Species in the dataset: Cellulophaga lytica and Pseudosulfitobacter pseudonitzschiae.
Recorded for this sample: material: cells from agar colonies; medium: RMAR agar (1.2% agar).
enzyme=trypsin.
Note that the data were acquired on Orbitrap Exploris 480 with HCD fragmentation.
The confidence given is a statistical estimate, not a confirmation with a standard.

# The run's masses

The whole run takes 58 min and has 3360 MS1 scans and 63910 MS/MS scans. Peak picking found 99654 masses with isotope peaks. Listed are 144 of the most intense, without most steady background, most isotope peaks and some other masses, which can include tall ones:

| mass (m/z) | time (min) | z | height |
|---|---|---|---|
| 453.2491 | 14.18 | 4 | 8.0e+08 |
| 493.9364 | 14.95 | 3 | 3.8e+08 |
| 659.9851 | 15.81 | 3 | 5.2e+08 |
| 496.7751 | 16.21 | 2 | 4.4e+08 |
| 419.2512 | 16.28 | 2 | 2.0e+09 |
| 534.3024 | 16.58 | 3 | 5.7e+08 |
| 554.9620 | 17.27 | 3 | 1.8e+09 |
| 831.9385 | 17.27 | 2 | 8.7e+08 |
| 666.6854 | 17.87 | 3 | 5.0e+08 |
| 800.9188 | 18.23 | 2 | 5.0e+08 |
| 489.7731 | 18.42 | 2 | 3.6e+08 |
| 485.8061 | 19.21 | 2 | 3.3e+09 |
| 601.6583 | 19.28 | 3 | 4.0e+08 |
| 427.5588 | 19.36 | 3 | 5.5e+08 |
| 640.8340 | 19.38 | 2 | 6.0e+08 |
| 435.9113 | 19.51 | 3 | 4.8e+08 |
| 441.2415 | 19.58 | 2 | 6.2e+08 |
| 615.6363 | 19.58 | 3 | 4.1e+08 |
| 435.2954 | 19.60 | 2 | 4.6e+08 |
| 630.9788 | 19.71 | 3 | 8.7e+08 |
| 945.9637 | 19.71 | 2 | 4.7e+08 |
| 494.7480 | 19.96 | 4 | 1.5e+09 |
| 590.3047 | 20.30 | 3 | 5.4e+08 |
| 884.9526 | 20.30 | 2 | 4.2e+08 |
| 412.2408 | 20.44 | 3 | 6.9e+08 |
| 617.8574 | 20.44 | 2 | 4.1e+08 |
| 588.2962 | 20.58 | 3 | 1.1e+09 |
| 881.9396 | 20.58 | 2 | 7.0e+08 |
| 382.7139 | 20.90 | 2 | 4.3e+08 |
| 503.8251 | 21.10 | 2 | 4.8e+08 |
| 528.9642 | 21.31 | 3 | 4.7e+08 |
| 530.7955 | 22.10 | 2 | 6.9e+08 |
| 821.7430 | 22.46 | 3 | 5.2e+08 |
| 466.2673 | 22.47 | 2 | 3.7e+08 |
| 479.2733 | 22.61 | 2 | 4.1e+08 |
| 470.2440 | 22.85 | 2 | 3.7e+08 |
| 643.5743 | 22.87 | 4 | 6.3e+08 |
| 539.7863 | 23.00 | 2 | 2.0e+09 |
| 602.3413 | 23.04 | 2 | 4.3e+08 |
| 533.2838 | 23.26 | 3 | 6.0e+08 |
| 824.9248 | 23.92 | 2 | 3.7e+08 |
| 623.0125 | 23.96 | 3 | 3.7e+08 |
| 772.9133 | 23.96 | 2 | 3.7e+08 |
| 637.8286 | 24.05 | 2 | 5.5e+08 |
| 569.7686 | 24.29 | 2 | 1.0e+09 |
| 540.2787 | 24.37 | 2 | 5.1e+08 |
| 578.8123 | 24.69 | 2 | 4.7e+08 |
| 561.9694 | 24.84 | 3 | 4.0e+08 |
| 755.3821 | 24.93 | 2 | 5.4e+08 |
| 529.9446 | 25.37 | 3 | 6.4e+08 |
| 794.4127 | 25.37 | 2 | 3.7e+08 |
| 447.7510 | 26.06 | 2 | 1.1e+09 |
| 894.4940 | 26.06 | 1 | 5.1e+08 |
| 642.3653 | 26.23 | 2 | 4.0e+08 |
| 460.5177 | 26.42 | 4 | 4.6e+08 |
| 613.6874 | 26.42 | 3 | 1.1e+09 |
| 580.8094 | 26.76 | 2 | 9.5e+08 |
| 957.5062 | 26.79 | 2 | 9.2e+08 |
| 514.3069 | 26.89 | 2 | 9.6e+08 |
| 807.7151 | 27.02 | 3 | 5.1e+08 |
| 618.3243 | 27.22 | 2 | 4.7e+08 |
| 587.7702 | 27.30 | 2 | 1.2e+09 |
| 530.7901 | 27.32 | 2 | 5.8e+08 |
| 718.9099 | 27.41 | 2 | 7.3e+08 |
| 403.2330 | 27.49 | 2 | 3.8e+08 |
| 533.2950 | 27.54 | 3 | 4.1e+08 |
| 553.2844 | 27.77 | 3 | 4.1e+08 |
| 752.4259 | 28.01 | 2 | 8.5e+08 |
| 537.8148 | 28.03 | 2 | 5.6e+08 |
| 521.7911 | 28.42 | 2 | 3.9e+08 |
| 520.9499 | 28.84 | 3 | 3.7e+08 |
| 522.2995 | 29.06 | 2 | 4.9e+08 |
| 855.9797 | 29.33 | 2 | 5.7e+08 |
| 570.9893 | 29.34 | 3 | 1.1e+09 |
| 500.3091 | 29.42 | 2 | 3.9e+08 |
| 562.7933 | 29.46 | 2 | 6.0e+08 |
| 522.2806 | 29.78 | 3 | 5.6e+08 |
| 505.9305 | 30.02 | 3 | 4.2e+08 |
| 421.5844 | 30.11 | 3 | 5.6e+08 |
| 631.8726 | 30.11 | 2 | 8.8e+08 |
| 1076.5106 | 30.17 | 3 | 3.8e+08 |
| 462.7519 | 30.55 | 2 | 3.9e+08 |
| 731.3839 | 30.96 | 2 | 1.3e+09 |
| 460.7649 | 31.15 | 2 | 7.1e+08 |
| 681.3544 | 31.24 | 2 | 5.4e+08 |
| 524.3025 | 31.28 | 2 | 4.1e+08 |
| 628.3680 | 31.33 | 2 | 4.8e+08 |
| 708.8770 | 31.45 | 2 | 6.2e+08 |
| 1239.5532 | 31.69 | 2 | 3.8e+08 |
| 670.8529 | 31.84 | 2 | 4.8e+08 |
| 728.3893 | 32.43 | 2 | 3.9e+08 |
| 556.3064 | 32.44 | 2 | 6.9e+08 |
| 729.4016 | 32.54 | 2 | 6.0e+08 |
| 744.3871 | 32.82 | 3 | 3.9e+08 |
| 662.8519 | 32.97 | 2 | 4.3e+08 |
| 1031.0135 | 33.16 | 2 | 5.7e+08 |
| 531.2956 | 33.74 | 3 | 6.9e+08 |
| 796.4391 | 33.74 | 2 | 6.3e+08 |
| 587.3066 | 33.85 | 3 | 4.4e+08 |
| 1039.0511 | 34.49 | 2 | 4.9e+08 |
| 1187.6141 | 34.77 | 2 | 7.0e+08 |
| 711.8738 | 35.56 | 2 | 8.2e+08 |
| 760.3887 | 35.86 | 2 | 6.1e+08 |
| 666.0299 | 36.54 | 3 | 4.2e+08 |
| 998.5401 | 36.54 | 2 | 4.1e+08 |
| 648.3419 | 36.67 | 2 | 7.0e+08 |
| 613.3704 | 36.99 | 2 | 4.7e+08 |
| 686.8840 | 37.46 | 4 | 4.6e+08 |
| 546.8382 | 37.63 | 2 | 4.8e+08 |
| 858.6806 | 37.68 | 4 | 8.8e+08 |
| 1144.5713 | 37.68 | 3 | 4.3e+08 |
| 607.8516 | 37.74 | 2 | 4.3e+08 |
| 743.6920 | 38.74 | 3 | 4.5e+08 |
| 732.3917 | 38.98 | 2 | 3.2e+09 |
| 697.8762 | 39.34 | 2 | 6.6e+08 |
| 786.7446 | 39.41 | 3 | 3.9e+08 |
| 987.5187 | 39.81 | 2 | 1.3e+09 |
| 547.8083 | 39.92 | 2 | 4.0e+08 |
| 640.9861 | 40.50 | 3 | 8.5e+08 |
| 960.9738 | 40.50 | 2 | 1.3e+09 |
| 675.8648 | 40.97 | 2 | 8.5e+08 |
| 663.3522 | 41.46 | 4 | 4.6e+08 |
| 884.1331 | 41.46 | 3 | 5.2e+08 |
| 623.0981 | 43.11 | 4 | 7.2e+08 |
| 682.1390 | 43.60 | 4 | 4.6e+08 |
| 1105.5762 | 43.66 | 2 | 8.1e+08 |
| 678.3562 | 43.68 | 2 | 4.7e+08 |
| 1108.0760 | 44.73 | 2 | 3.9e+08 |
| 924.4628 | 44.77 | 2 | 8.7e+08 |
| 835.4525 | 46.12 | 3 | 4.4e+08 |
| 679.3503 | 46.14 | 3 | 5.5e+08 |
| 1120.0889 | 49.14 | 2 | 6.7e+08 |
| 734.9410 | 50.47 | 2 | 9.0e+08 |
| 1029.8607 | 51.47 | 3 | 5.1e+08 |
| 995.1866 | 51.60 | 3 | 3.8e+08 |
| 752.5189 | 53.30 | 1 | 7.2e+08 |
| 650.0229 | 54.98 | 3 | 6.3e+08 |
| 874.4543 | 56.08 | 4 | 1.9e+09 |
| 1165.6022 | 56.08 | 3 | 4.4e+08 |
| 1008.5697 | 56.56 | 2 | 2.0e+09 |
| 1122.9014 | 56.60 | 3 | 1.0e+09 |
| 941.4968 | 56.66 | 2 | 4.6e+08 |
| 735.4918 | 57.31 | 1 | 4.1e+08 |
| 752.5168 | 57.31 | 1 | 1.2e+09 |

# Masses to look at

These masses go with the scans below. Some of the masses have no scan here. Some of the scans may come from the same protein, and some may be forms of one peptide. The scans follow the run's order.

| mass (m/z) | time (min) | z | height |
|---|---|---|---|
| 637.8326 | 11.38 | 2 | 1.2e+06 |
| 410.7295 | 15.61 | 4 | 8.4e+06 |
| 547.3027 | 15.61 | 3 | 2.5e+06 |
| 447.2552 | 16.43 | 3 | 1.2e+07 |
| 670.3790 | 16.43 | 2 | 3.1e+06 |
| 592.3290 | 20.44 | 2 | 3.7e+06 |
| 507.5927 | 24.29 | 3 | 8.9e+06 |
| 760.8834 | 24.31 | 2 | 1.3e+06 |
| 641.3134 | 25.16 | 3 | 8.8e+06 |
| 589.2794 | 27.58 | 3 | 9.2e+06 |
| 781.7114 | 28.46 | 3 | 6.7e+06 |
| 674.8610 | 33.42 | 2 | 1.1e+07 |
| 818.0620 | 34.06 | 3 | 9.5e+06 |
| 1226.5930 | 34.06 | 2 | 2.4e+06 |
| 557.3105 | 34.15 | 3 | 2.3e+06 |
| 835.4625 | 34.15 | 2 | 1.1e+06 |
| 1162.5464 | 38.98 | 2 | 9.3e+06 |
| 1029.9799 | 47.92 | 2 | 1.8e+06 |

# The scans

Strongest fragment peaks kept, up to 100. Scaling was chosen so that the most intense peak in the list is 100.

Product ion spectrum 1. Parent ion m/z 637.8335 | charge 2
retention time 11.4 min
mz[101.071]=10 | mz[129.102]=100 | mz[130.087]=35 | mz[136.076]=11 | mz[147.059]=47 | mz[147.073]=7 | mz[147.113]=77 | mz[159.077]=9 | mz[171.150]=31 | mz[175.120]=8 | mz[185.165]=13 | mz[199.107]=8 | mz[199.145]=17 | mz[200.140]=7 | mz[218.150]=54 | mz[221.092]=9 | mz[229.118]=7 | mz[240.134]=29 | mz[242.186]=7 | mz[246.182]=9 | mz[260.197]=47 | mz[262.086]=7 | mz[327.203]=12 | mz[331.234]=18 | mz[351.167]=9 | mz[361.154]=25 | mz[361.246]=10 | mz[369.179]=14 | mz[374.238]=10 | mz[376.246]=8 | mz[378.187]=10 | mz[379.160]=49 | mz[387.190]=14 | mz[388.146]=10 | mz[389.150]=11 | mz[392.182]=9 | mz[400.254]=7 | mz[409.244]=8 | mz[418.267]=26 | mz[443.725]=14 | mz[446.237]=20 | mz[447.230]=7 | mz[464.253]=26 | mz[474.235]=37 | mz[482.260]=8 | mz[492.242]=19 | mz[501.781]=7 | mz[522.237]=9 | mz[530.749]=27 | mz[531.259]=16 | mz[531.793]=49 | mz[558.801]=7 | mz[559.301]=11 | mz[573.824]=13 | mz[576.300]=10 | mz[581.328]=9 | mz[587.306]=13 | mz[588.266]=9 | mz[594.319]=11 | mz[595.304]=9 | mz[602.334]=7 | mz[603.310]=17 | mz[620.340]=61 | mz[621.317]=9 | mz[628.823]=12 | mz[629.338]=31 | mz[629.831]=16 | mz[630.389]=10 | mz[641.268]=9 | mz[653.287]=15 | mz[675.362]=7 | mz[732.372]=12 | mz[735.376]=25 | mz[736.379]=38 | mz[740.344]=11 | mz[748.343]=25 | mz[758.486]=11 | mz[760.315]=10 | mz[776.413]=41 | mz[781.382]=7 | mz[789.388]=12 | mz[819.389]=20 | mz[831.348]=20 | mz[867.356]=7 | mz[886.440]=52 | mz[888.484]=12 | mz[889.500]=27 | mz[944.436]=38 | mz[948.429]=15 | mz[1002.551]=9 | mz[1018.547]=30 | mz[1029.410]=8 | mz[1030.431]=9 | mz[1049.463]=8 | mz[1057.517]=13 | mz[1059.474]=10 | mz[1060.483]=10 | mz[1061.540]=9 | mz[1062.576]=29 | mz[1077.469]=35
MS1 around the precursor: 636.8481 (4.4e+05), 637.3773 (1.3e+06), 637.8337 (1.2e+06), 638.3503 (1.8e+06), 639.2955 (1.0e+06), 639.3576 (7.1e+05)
Rank 1: TGNDEKDAIIAK [99%]
Labelled peaks:
- 147.113: y1
- 218.150: y2
- 331.234: y3
- 630.389: y6
- 758.486: y7
- 1002.551: y9
- 501.781: y9++
- 558.801: y10++
- 587.306: y11++
- 159.077: b2
- 388.146: b4
- 760.315: b7
- 831.348: b8
- 944.436: b9
- 1057.517: b10
- 129.102: y1-H2O
- 130.087: y1-NH3
- 200.140: y2-H2O
- 628.823: p-H2O++

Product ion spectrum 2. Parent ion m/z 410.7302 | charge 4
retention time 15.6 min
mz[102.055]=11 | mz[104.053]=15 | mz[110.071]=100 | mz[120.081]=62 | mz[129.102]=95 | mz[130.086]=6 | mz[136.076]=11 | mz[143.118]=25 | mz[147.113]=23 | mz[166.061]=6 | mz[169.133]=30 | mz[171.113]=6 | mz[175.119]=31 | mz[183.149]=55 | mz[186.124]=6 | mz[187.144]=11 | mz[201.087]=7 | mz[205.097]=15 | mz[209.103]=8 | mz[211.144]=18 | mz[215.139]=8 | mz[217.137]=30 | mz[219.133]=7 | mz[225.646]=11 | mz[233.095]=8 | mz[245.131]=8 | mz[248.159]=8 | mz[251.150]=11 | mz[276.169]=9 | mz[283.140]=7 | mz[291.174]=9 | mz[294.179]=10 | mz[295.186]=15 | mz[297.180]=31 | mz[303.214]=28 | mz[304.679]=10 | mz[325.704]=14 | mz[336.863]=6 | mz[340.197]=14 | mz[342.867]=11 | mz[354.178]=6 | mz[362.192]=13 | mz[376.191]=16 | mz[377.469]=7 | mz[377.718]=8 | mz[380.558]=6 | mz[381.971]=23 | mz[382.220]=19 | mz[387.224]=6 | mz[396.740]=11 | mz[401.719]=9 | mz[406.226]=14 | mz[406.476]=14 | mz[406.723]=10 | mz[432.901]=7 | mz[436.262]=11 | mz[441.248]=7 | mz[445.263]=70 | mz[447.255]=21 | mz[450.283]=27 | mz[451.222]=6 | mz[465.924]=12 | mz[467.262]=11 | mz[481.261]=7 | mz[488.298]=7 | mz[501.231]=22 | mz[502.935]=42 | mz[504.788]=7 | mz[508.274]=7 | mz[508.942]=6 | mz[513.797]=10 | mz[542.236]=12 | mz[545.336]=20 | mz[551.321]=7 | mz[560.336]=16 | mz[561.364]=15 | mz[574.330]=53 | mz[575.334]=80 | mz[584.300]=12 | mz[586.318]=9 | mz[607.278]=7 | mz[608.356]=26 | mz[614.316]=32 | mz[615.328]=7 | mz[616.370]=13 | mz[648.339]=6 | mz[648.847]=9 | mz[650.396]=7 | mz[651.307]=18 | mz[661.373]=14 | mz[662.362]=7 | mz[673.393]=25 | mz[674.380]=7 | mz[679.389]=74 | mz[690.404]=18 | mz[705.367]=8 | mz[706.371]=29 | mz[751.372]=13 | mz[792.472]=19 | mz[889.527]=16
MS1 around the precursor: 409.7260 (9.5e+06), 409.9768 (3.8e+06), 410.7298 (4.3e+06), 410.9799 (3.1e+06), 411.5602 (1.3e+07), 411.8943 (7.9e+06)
Rank 1: DGKAEIHPIAGTFKR [99%]
Labelled peaks:
- 175.119: y1
- 303.214: y2
- 450.283: y3
- 225.646: y3++
- 276.169: y4++
- 608.356: y5
- 304.679: y5++
- 679.389: y6
- 340.197: y6++
- 792.472: y7
- 396.740: y7++
- 889.527: y8
- 445.263: y8++
- 297.180: y8+++
- 513.797: y9++
- 342.867: y9+++
- 380.558: y10+++
- 447.255: y12+++
- 381.971: y14++++
- 501.231: b5
- 614.316: b6
- 751.372: b7
- 376.191: b7++
- 481.261: b9++
- 661.373: y6-H2O
- 662.362: y6-NH3
- 436.262: y8-H2O++
- 504.788: y9-H2O++
- 283.140: b3-H2O
- 354.178: b4-H2O
- 586.318: a6
- 406.226: p-H2O++++
- 406.476: p-NH3++++
- 183.149: int. PI-CO
- 186.124: int. GK
- 201.087: int. AE
- 211.144: int. PI
- 251.150: int. IH
- 102.055: imm E
- 110.071: imm H
- 120.081: imm F
- 382.220: y14++++ 13C
- 406.723: p-NH3++++ 13C

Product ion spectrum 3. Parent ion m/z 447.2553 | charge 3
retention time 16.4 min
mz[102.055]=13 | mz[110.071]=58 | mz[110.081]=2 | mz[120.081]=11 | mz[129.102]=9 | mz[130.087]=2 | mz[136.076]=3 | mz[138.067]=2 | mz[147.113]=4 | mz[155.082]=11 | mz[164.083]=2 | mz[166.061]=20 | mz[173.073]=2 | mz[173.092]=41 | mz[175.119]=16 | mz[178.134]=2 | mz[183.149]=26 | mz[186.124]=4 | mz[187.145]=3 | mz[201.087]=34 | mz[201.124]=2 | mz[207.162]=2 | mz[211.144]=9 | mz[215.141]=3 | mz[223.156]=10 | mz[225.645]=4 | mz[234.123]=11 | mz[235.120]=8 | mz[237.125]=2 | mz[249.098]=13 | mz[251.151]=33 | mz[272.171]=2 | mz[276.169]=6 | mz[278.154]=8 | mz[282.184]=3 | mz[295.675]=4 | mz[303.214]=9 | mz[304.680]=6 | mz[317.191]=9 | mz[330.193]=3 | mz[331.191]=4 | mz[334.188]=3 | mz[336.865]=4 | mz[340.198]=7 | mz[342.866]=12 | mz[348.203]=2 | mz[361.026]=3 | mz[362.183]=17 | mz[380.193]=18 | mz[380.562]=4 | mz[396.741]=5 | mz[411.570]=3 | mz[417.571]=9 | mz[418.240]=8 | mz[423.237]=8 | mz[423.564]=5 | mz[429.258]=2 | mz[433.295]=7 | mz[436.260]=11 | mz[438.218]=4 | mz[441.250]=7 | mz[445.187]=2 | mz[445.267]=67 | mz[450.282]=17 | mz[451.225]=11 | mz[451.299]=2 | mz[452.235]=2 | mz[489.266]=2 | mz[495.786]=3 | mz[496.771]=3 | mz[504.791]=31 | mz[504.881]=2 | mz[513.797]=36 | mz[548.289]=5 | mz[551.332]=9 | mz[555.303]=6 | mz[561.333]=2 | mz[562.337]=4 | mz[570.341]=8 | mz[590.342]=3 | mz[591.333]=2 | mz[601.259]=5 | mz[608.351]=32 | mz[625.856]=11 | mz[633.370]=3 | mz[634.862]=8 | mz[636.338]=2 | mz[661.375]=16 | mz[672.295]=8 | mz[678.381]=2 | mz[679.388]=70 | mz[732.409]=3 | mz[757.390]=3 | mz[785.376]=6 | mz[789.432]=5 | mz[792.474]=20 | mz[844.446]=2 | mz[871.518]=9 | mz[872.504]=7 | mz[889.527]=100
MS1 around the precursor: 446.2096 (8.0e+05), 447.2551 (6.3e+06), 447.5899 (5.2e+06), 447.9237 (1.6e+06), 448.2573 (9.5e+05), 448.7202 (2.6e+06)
Against scan 2, this peptide measures about 300.15 Da lighter. Recurring here: scan 2's y6++, y7, y7++, y8, y8++, y9++, y9+++ and y10+++. Moved by the same mass, divided by the ion's charge: scan 2's b5 to 201.087 (b2 here), b9++ to 331.191 (b6++ here).
Rank 1: AEIHPIAGTFKR [99%]
Labelled peaks:
- 175.119: y1
- 303.214: y2
- 450.282: y3
- 225.645: y3++
- 551.332: y4
- 276.169: y4++
- 608.351: y5
- 304.680: y5++
- 679.388: y6
- 340.198: y6++
- 792.474: y7
- 396.741: y7++
- 889.527: y8
- 445.267: y8++
- 513.797: y9++
- 342.866: y9+++
- 570.341: y10++
- 380.562: y10+++
- 634.862: y11++
- 201.087: b2
- 548.289: b5
- 661.375: b6
- 331.191: b6++
- 732.409: b7
- 789.432: b8
- 590.342: y5-H2O
- 591.333: y5-NH3
- 295.675: y5-H2O++
- 871.518: y8-H2O
- 872.504: y8-NH3
- 436.260: y8-H2O++
- 504.791: y9-H2O++
- 561.333: y10-H2O++
- 625.856: y11-H2O++
- 173.092: a2
- 633.370: a6
- 441.250: p-H2O+++
- 183.149: int. PI-CO
- 211.144: int. PI
- 223.156: int. IH-CO
- 235.120: int. HP
- 251.151: int. IH
- 282.184: int. PIA
- 348.203: int. IHP
- 362.183: int. EIH-H2O
- 380.193: int. EIH
- 102.055: imm E
- 110.071: imm H
- 120.081: imm F

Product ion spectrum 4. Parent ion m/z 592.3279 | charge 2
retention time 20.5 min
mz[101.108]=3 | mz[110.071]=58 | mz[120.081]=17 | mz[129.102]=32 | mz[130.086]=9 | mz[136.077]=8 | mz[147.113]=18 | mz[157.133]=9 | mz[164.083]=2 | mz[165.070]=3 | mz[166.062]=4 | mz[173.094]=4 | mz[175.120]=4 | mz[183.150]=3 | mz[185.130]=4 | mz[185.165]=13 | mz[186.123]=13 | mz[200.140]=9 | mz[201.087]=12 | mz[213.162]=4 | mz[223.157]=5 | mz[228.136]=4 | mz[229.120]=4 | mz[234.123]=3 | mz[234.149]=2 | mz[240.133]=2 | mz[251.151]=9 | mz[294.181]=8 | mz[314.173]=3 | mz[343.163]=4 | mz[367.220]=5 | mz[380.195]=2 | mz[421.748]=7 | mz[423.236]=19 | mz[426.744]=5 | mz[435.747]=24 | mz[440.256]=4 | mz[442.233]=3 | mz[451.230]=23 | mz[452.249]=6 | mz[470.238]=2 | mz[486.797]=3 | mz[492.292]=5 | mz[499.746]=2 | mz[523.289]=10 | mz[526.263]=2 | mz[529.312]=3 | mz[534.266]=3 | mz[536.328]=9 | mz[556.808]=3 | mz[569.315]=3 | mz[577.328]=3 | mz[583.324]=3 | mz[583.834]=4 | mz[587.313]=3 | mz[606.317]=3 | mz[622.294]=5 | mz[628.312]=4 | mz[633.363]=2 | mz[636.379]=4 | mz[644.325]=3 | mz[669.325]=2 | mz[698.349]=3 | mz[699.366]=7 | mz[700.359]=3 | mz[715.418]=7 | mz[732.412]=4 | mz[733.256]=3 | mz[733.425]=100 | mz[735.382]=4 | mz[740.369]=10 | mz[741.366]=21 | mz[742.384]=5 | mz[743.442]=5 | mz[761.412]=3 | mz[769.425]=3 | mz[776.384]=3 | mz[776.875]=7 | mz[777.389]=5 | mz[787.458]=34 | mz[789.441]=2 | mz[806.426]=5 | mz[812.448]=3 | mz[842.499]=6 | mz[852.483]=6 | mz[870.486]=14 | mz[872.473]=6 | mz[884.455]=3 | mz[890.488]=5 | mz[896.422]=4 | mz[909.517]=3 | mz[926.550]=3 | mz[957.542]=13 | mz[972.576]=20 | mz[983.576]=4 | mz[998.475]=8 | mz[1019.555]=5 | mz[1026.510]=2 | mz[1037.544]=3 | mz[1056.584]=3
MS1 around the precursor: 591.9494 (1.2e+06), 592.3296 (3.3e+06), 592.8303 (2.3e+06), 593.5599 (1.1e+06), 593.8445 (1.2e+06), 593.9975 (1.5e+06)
Compared with scan 3, the neutral mass is about 156.10 Da lighter. Recurring here: scan 3's b2, b7 and b8. Shifted by that mass: scan 3's y2 to 147.113 (y1 here), y3 to 294.181 (y2 here), y5 to 452.249 (y4 here), y6 to 523.289 (y5 here), y7 to 636.379 (y6 here).
Rank 1: AEIHPIAGTFK [99%]
Labelled peaks:
- 147.113: y1
- 294.181: y2
- 452.249: y4
- 523.289: y5
- 636.379: y6
- 733.425: y7
- 367.220: y7++
- 870.486: y8
- 435.747: y8++
- 983.576: y9
- 492.292: y9++
- 556.808: y10++
- 201.087: b2
- 314.173: b3
- 451.230: b4
- 732.412: b7
- 789.441: b8
- 890.488: b9
- 1037.544: b10
- 129.102: y1-H2O
- 130.086: y1-NH3
- 715.418: y7-H2O
- 852.483: y8-H2O
- 426.744: y8-H2O++
- 872.473: b9-H2O
- 173.094: a2
- 423.236: a4
- 583.324: p-H2O++
- 157.133: int. IA-CO
- 185.130: int. IA
- 223.157: int. IH-CO
- 251.151: int. IH
- 380.195: int. EIH
- 101.108: imm K
- 110.071: imm H
- 120.081: imm F

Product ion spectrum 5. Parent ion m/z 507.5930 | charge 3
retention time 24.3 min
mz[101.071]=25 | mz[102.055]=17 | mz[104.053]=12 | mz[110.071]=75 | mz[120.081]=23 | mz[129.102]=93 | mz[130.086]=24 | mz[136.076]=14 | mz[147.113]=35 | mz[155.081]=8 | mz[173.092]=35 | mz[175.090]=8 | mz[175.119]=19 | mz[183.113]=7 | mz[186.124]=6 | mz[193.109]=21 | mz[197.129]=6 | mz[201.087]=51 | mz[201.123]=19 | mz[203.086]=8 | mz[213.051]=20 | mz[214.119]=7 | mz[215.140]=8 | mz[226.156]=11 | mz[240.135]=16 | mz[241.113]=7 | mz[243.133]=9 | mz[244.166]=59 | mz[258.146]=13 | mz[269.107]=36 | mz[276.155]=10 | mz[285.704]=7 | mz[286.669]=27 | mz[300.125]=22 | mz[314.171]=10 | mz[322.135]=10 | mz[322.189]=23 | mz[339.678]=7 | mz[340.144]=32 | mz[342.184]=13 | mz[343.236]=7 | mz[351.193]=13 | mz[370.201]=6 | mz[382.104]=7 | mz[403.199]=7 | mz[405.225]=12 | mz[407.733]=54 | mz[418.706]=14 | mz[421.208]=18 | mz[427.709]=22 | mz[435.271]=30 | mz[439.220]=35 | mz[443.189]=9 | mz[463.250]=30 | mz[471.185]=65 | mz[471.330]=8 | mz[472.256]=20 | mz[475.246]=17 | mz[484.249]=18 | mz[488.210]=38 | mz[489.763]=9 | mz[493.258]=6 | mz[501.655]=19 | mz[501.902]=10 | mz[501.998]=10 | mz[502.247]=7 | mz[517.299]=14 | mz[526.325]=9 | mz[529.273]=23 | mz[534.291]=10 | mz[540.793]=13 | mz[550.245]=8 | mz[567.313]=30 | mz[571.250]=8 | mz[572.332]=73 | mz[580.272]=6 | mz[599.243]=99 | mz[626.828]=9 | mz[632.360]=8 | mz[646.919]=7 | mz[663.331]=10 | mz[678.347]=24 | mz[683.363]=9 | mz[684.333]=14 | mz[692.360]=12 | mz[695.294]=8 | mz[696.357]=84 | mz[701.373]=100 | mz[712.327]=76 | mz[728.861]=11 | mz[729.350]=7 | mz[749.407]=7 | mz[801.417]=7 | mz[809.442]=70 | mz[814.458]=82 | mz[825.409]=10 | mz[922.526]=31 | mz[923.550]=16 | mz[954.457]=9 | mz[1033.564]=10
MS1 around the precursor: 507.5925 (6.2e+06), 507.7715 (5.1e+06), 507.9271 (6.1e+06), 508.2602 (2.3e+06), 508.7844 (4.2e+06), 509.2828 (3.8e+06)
Rank 1: HMAMQLIEKYEK [99%]
Labelled peaks:
- 147.113: y1
- 276.155: y2
- 439.220: y3
- 567.313: y4
- 696.357: y5
- 809.442: y6
- 405.225: y6++
- 922.526: y7
- 626.828: y10++
- 692.360: y11++
- 269.107: b2
- 340.144: b3
- 471.185: b4
- 599.243: b5
- 300.125: b5++
- 712.327: b6
- 825.409: b7
- 954.457: b8
- 129.102: y1-H2O
- 130.086: y1-NH3
- 258.146: y2-H2O
- 421.208: y3-H2O
- 678.347: y5-H2O
- 339.678: y5-H2O++
- 1033.564: y8-NH3
- 322.135: b3-H2O
- 241.113: a2
- 443.189: a4
- 571.250: a5
- 684.333: a6
- 534.291: int. IEKY
- 101.071: imm Q
- 102.055: imm E
- 104.053: imm M
- 110.071: imm H
- 136.076: imm Y

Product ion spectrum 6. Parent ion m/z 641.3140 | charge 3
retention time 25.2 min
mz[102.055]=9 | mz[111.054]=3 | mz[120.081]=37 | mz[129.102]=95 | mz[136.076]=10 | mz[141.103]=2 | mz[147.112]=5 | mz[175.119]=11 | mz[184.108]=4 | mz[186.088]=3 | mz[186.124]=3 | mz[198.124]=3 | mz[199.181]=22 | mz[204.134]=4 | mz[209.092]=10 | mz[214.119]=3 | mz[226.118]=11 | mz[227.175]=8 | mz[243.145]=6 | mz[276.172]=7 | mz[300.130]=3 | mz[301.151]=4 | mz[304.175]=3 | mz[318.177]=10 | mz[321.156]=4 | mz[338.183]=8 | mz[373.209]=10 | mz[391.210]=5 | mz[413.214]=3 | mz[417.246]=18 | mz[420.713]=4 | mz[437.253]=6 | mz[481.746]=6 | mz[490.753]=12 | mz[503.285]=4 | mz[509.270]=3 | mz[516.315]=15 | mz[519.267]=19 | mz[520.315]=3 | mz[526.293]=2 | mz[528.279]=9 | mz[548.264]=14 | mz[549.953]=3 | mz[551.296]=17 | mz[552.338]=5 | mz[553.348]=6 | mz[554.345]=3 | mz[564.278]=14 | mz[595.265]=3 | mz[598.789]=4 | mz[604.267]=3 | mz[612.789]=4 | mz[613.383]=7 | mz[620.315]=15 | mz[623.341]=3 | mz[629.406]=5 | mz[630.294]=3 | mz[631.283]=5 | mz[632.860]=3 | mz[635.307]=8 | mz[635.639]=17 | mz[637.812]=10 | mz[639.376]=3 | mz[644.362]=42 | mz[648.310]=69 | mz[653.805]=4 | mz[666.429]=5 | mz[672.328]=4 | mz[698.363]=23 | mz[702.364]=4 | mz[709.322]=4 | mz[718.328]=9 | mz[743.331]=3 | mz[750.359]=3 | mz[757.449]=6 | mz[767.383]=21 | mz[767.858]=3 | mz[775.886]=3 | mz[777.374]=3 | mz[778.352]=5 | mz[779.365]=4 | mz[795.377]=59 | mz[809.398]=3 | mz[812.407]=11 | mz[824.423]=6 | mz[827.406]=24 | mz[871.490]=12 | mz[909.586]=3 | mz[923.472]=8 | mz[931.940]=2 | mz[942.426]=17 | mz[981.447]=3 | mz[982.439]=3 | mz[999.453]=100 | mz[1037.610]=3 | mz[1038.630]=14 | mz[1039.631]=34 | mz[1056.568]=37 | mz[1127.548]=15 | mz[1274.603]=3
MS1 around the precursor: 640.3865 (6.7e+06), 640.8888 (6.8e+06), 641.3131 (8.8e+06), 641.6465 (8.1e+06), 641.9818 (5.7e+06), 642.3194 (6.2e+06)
Rank 1: RFSQEFKGDEFNVYR [99%]
Labelled peaks:
- 175.119: y1
- 338.183: y2
- 437.253: y3
- 551.296: y4
- 698.363: y5
- 827.406: y6
- 942.426: y7
- 999.453: y8
- 1127.548: y9
- 564.278: y9++
- 1274.603: y10
- 637.812: y10++
- 304.175: b2
- 391.210: b3
- 519.267: b4
- 648.310: b5
- 795.377: b6
- 923.472: b7
- 490.753: b8++
- 548.264: b9++
- 612.789: b10++
- 321.156: y2-NH3
- 809.398: y6-H2O
- 981.447: y8-H2O
- 982.439: y8-NH3
- 630.294: b5-H2O
- 631.283: b5-NH3
- 777.374: b6-H2O
- 778.352: b6-NH3
- 481.746: b8-H2O++
- 604.267: b10-NH3++
- 620.315: a5
- 767.383: a6
- 635.307: p-H2O+++
- 635.639: p-NH3+++
- 186.124: int. KG
- 214.119: int. NV
- 276.172: int. FK
- 301.151: int. KGD
- 102.055: imm E
- 120.081: imm F
- 136.076: imm Y
Probable second peptide in the scan: LIGQNIPGETIK, 2+, precursor 641.87. Ions: y1 147.112, b2 227.175, y6 644.362, y7 757.449, y8 871.490, y10 1056.568

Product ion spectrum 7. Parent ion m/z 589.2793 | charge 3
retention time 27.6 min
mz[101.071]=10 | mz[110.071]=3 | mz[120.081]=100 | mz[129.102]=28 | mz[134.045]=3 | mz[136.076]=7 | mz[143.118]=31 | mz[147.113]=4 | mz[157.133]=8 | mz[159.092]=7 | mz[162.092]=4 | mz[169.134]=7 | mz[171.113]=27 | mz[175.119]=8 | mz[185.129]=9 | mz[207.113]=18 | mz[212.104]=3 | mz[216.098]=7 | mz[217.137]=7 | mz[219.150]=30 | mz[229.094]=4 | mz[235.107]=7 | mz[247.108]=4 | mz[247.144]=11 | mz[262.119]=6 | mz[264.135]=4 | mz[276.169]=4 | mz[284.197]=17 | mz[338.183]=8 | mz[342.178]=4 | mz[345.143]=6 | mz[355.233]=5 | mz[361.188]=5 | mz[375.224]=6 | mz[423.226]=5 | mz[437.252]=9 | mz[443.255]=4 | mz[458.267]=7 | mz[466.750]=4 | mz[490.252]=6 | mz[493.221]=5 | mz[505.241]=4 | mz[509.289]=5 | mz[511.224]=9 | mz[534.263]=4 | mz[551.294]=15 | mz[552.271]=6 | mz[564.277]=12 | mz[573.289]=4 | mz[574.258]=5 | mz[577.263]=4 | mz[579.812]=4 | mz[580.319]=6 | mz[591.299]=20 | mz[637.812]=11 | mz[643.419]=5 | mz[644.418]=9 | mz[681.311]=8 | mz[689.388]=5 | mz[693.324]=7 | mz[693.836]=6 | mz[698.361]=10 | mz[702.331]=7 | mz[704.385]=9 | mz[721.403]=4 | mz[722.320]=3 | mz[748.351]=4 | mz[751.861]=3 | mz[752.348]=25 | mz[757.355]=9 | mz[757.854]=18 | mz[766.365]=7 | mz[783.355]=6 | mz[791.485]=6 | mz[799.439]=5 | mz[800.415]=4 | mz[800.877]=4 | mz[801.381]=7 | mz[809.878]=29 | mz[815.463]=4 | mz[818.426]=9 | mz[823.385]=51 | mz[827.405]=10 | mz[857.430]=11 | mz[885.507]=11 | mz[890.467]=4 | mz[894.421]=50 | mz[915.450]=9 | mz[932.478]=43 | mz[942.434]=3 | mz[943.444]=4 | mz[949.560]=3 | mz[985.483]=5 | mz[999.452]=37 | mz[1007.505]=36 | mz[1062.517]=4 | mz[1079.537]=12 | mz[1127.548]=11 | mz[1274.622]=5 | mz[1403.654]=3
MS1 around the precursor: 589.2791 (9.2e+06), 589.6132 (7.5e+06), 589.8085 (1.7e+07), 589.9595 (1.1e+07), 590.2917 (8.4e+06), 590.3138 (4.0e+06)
Compared with scan 6, the neutral mass is about 156.10 Da lighter. Recurring here: that scan's y5, y6, y7, y8, y9, y9++, y10 and y10++. Moved by the same mass: that scan's b3 to 235.107 (b2 here).
Rank 1: FSQEFKGDEFNVYR [99%]
Labelled peaks:
- 175.119: y1
- 338.183: y2
- 437.252: y3
- 551.294: y4
- 698.361: y5
- 827.405: y6
- 942.434: y7
- 999.452: y8
- 1127.548: y9
- 564.277: y9++
- 1274.622: y10
- 637.812: y10++
- 1403.654: y11
- 702.331: y11++
- 766.365: y12++
- 809.878: y13++
- 235.107: b2
- 534.263: y4-NH3
- 693.324: y11-H2O++
- 757.355: y12-H2O++
- 757.854: y12-NH3++
- 800.877: y13-H2O++
- 207.113: a2
- 345.143: int. SQE
- 361.188: int. FNV
- 101.071: imm Q
- 120.081: imm F
- 136.076: imm Y
- 801.381: y13-H2O++ 13C
- 943.444: y7 13C
Probable second peptide in the scan: AVLAAAEEFEK, 2+, precursor 589.31. Ions: y1 147.113, b2 171.113, b3 284.197, b4 355.233, y3 423.226, y5 681.311, y6 752.348, y7 823.385, y8 894.421, y9 1007.505

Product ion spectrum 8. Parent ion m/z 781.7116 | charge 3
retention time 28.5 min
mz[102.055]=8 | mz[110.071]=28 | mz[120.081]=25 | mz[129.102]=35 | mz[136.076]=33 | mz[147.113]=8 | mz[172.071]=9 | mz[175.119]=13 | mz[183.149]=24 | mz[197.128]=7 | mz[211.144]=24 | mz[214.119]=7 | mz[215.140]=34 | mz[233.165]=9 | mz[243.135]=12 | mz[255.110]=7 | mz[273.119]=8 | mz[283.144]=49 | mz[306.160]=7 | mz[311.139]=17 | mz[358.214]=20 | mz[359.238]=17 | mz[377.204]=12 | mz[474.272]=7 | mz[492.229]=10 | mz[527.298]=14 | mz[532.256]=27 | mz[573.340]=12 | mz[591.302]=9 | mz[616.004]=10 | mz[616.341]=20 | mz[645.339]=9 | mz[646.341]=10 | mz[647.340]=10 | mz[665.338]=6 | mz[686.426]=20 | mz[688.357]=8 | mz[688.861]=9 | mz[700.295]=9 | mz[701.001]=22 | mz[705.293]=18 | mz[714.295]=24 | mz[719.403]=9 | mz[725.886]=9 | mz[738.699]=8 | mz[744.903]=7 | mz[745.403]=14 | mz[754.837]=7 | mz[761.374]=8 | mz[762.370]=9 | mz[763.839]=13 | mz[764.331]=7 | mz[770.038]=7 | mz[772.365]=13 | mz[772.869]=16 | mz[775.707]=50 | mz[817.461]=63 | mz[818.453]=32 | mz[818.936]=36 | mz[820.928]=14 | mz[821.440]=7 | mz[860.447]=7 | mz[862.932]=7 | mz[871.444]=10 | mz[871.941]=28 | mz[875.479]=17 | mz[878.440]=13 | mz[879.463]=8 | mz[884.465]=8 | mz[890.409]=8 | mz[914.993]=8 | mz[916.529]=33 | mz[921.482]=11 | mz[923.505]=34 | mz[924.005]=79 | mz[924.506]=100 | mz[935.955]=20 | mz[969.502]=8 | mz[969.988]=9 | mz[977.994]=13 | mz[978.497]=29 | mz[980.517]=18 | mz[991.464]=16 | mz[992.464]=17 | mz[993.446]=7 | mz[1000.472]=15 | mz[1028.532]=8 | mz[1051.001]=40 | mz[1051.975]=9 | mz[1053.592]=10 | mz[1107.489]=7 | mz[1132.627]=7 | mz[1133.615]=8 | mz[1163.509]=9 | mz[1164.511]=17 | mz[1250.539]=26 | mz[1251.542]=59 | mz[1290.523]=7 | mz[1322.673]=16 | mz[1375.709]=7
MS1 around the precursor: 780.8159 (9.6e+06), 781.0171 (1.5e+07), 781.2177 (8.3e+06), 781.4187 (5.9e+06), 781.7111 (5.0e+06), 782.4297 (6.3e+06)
Rank 1: ELTEDDKENSEHVMLVDLAR [99%]
Labelled peaks:
- 175.119: y1
- 359.238: y3
- 474.272: y4
- 573.340: y5
- 686.426: y6
- 817.461: y7
- 916.529: y8
- 1053.592: y9
- 527.298: y9++
- 820.928: y14++
- 878.440: y15++
- 935.955: y16++
- 1000.472: y17++
- 1051.001: y18++
- 701.001: y18+++
- 738.699: y19+++
- 243.135: b2
- 1290.523: b11
- 714.295: b12++
- 763.839: b13++
- 991.464: y17-H2O++
- 705.293: b12-H2O++
- 754.837: b13-H2O++
- 102.055: a1
- 215.140: a2
- 775.707: p-H2O+++
- 110.071: imm H

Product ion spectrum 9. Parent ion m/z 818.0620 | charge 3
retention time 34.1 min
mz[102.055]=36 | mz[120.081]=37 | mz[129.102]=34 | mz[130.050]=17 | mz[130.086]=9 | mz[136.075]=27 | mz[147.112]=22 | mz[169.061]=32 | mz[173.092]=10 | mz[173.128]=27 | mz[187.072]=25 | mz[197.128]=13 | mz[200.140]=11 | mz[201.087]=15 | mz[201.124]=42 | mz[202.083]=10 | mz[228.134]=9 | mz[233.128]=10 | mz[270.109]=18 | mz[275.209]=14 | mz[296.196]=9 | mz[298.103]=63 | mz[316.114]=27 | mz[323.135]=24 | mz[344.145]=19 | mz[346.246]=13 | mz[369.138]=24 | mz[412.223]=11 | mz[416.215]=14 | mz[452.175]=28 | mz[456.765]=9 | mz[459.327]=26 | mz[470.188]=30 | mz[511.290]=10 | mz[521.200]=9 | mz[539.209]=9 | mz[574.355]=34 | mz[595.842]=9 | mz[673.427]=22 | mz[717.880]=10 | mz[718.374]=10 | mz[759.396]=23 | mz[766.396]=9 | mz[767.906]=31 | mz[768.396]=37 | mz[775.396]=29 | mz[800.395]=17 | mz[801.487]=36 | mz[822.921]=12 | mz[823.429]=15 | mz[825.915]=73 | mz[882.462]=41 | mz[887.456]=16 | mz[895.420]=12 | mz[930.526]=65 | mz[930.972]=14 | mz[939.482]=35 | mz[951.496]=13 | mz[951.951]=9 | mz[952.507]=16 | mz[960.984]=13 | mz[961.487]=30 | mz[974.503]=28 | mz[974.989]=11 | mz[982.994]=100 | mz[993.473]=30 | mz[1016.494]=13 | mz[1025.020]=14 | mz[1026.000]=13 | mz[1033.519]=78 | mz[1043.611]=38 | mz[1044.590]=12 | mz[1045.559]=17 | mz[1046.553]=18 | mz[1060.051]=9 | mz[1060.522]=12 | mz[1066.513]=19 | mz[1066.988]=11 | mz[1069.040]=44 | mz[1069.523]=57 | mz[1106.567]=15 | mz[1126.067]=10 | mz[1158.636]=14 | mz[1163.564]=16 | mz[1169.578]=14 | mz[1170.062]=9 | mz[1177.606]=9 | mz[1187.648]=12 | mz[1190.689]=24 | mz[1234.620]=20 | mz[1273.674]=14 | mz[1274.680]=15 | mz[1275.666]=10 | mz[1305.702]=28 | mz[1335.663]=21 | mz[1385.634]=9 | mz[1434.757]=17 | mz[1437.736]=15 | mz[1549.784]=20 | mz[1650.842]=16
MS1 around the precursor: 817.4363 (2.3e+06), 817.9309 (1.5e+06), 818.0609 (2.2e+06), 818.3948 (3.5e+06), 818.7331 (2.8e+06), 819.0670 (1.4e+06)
Rank 1: EGEATSNLTDEDFLEQVDLAKK [99%]
Labelled peaks:
- 147.112: y1
- 275.209: y2
- 346.246: y3
- 459.327: y4
- 574.355: y5
- 673.427: y6
- 801.487: y7
- 930.526: y8
- 1043.611: y9
- 1190.689: y10
- 595.842: y10++
- 1305.702: y11
- 1434.757: y12
- 717.880: y12++
- 1549.784: y13
- 775.396: y13++
- 1650.842: y14
- 825.915: y14++
- 882.462: y15++
- 939.482: y16++
- 982.994: y17++
- 1033.519: y18++
- 1069.040: y19++
- 187.072: b2
- 316.114: b3
- 129.102: y1-H2O
- 130.086: y1-NH3
- 456.765: y8-H2O++
- 766.396: y13-H2O++
- 930.972: y16-NH3++
- 1025.020: y18-NH3++
- 1060.051: y19-H2O++
- 1060.522: y19-NH3++
- 169.061: b2-H2O
- 298.103: b3-H2O
- 369.138: b4-H2O
- 470.188: b5-H2O
- 102.055: a1
- 173.092: int. AT
- 200.140: int. AK
- 201.087: int. EA
- 202.083: int. SN
- 228.134: int. NL
- 416.215: int. TSNL
- 120.081: imm F

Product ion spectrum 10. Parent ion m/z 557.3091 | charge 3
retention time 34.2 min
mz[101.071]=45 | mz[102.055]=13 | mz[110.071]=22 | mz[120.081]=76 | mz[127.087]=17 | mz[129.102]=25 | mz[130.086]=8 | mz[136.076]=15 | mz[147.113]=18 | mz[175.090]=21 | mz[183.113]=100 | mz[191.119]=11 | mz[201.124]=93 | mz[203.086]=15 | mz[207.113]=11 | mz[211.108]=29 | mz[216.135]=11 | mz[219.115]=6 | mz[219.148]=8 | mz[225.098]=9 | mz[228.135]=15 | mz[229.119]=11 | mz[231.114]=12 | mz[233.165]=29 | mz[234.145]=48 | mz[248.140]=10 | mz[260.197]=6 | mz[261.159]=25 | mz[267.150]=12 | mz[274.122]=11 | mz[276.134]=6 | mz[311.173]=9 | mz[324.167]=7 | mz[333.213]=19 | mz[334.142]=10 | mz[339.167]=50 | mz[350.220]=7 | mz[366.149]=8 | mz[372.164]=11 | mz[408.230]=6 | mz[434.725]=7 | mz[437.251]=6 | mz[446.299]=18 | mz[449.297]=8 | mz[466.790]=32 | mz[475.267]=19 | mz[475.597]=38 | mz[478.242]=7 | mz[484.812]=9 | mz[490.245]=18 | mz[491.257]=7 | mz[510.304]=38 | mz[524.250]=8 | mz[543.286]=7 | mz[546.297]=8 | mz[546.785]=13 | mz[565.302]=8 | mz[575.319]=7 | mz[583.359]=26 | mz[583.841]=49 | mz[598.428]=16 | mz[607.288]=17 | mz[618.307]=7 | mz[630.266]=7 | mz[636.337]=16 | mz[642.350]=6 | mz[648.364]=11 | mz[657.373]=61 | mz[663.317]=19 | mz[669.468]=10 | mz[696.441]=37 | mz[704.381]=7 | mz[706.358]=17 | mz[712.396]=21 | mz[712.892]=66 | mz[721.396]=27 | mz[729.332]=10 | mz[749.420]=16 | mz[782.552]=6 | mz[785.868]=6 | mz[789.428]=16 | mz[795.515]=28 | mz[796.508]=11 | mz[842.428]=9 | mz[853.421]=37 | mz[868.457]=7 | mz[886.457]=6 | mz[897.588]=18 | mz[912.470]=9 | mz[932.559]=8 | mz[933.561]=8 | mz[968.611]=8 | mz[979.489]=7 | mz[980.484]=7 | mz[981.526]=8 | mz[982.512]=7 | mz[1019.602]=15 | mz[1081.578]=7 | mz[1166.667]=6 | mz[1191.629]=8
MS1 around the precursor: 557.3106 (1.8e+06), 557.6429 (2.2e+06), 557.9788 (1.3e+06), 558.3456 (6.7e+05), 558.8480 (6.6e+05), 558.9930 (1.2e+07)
Rank 1: EVQFFSHVIHLVSK [99%]
Labelled peaks:
- 147.113: y1
- 234.145: y2
- 333.213: y3
- 446.299: y4
- 583.359: y5
- 696.441: y6
- 795.515: y7
- 932.559: y8
- 466.790: y8++
- 1019.602: y9
- 510.304: y9++
- 1166.667: y10
- 583.841: y10++
- 657.373: y11++
- 721.396: y12++
- 229.119: b2
- 129.102: y1-H2O
- 130.086: y1-NH3
- 216.135: y2-H2O
- 575.319: y10-NH3++
- 648.364: y11-H2O++
- 712.396: y12-H2O++
- 712.892: y12-NH3++
- 211.108: b2-H2O
- 339.167: b3-H2O
- 102.055: a1
- 201.124: a2
- 225.098: int. SH
- 228.135: int. VQ
- 248.140: int. QF-CO
- 276.134: int. QF
- 324.167: int. SHV
- 350.220: int. HVI
- 372.164: int. FSH
- 437.251: int. SHVI
- 101.071: imm Q
- 110.071: imm H
- 120.081: imm F
- 933.561: y8 13C

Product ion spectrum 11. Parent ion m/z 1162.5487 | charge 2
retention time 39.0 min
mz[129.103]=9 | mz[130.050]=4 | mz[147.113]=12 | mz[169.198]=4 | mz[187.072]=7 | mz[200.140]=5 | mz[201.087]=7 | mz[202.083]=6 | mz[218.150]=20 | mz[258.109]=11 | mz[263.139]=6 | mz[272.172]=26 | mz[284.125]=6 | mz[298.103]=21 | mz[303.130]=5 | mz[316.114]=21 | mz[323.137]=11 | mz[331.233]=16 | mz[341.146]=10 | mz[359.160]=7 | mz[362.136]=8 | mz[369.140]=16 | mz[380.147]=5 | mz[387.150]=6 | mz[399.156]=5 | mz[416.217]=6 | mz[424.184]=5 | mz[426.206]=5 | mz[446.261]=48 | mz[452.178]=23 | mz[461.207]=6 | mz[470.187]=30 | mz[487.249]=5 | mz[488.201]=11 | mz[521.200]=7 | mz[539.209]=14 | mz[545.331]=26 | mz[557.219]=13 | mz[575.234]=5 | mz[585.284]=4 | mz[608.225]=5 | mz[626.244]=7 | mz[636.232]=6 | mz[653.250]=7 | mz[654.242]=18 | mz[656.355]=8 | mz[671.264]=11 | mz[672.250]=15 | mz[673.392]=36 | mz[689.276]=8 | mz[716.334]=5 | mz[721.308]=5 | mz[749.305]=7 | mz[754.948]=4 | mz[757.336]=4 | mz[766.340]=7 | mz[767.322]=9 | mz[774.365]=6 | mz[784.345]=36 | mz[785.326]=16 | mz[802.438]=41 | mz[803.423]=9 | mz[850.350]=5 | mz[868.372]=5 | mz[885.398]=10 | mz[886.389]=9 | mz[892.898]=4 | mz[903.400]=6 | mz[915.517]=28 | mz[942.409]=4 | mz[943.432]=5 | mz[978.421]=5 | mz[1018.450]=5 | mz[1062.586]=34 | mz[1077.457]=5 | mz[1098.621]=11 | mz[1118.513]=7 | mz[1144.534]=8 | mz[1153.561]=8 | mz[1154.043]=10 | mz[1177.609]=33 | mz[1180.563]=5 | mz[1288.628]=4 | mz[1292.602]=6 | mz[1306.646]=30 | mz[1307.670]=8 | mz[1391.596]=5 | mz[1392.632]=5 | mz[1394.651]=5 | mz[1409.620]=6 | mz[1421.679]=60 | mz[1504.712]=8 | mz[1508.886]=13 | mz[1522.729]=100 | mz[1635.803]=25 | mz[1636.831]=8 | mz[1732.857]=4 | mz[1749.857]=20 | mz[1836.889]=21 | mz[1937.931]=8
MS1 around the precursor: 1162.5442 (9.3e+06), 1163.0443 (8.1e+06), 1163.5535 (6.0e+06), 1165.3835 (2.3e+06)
Against scan 9, the neutral mass is about 128.08 Da lighter. Recurring here: that scan's b2, b3 and y1. Moved by the same mass: scan 9's y7 to 673.392 (y6 here), y8 to 802.438 (y7 here), y9 to 915.517 (y8 here), y10 to 1062.586 (y9 here), y11 to 1177.609 (y10 here).
Rank 1: EGEATSNLTDEDFLEQVDLAK [99%]
Labelled peaks:
- 147.113: y1
- 218.150: y2
- 331.233: y3
- 446.261: y4
- 545.331: y5
- 673.392: y6
- 802.438: y7
- 915.517: y8
- 1062.586: y9
- 1177.609: y10
- 1306.646: y11
- 1421.679: y12
- 1522.729: y13
- 1635.803: y14
- 1749.857: y15
- 1836.889: y16
- 1937.931: y17
- 187.072: b2
- 316.114: b3
- 387.150: b4
- 488.201: b5
- 575.234: b6
- 689.276: b7
- 903.400: b9
- 1018.450: b10
- 129.103: y1-H2O
- 200.140: y2-H2O
- 656.355: y6-NH3
- 1288.628: y11-H2O
- 1504.712: y13-H2O
- 1732.857: y15-NH3
- 298.103: b3-H2O
- 369.140: b4-H2O
- 470.187: b5-H2O
- 557.219: b6-H2O
- 671.264: b7-H2O
- 672.250: b7-NH3
- 784.345: b8-H2O
- 785.326: b8-NH3
- 885.398: b9-H2O
- 886.389: b9-NH3
- 1154.043: p-NH3++
- 201.087: int. EA
- 202.083: int. SN
- 258.109: int. EQ
- 303.130: int. TSN
- 416.217: int. TSNL

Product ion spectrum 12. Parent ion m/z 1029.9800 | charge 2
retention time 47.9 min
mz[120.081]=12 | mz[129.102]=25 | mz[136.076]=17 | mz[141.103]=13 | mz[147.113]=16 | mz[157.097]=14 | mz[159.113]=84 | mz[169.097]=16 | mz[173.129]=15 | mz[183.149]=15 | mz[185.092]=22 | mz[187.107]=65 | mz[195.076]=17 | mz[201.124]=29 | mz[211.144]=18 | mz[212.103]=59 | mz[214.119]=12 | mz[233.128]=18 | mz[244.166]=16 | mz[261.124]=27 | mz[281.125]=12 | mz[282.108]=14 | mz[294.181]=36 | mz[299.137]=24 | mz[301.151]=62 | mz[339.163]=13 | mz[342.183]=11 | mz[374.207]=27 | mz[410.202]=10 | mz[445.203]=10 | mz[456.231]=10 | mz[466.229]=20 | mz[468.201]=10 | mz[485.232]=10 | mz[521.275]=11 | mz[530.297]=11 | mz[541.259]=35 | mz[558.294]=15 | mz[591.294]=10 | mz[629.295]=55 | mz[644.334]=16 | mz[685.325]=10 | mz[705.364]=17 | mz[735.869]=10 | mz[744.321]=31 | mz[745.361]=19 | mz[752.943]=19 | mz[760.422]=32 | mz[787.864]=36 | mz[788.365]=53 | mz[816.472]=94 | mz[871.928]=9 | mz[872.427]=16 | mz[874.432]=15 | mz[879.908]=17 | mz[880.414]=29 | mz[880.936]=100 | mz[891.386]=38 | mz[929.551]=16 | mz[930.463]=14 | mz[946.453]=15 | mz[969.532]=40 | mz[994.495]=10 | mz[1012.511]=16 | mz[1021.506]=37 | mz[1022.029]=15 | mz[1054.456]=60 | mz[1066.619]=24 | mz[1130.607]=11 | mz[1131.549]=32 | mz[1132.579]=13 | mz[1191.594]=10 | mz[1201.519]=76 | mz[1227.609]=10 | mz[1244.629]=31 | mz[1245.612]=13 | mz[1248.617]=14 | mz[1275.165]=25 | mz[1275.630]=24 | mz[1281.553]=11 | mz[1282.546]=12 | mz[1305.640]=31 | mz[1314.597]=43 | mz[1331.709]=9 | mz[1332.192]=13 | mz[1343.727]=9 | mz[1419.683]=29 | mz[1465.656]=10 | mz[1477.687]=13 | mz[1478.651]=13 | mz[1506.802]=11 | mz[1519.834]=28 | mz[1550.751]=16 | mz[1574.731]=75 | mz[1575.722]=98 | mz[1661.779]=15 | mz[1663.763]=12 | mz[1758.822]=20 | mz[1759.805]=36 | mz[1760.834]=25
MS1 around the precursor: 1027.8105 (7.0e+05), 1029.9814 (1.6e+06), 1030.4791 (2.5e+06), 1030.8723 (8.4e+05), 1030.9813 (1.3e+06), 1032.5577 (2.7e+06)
Rank 1: SVNPSPYLFYFDYGDFK [99%]
Labelled peaks:
- 147.113: y1
- 294.181: y2
- 466.229: y4
- 629.295: y5
- 744.321: y6
- 891.386: y7
- 1054.456: y8
- 1201.519: y9
- 1314.597: y10
- 1477.687: y11
- 1574.731: y12
- 787.864: y12++
- 1661.779: y13
- 1758.822: y14
- 879.908: y14++
- 187.107: b2
- 301.151: b3
- 485.232: b5
- 745.361: b7
- 129.102: y1-H2O
- 169.097: b2-H2O
- 468.201: b5-NH3
- 1575.722: b13-H2O
- 159.113: a2
- 281.125: int. NPS-H2O
- 299.137: int. NPS
- 374.207: int. PYL
- 521.275: int. PYLF
- 558.294: int. PSPYL
- 705.364: int. PSPYLF
- 120.081: imm F
- 136.076: imm Y
- 788.365: y12++ 13C
- 880.414: y14++ 13C

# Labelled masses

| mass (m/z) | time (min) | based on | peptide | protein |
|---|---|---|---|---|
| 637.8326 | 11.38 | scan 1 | TGNDEKDAIIAK | Anthranilate synthase component 1 (F0RA50) |
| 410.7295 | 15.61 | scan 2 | DGKAEIHPIAGTFKR | Anthranilate synthase component 1 (F0RA50) |
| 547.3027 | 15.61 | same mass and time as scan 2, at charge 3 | DGKAEIHPIAGTFKR | Anthranilate synthase component 1 (F0RA50) |
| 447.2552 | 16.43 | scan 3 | AEIHPIAGTFKR | Anthranilate synthase component 1 (F0RA50) |
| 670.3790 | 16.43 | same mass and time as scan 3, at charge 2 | AEIHPIAGTFKR | Anthranilate synthase component 1 (F0RA50) |
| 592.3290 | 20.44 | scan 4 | AEIHPIAGTFK | Anthranilate synthase component 1 (F0RA50) |
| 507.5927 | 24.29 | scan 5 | HMAMQLIEKYEK | Anthranilate synthase component 1 (F0RA50) |
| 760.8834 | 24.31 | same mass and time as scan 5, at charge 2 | HMAMQLIEKYEK | Anthranilate synthase component 1 (F0RA50) |
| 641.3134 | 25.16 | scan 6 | RFSQEFKGDEFNVYR | Anthranilate synthase component 1 (F0RA50) |
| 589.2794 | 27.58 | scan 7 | FSQEFKGDEFNVYR | Anthranilate synthase component 1 (F0RA50) |
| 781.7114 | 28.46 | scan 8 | ELTEDDKENSEHVMLVDLAR | Anthranilate synthase component 1 (F0RA50) |
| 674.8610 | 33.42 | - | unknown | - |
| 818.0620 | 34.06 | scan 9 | EGEATSNLTDEDFLEQVDLAKK | Anthranilate synthase component 1 (F0RA50) |
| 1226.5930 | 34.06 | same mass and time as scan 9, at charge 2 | EGEATSNLTDEDFLEQVDLAKK | Anthranilate synthase component 1 (F0RA50) |
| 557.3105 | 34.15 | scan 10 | EVQFFSHVIHLVSK | Anthranilate synthase component 1 (F0RA50) |
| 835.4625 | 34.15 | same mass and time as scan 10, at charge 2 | EVQFFSHVIHLVSK | Anthranilate synthase component 1 (F0RA50) |
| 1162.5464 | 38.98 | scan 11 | EGEATSNLTDEDFLEQVDLAK | Anthranilate synthase component 1 (F0RA50) |
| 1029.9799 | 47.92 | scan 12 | SVNPSPYLFYFDYGDFK | Anthranilate synthase component 1 (F0RA50) |

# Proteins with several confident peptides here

- Scans 1, 2, 3, 4, 5, 6, 7, 8, 9, 10, 11 and 12: 12 peptides of Anthranilate synthase component 1 (Celly_0544, F0RA50). These scans cover residues 191-212, 227-241, 245-261, 275-321, 338-351 and 381-392 of its 465 residues.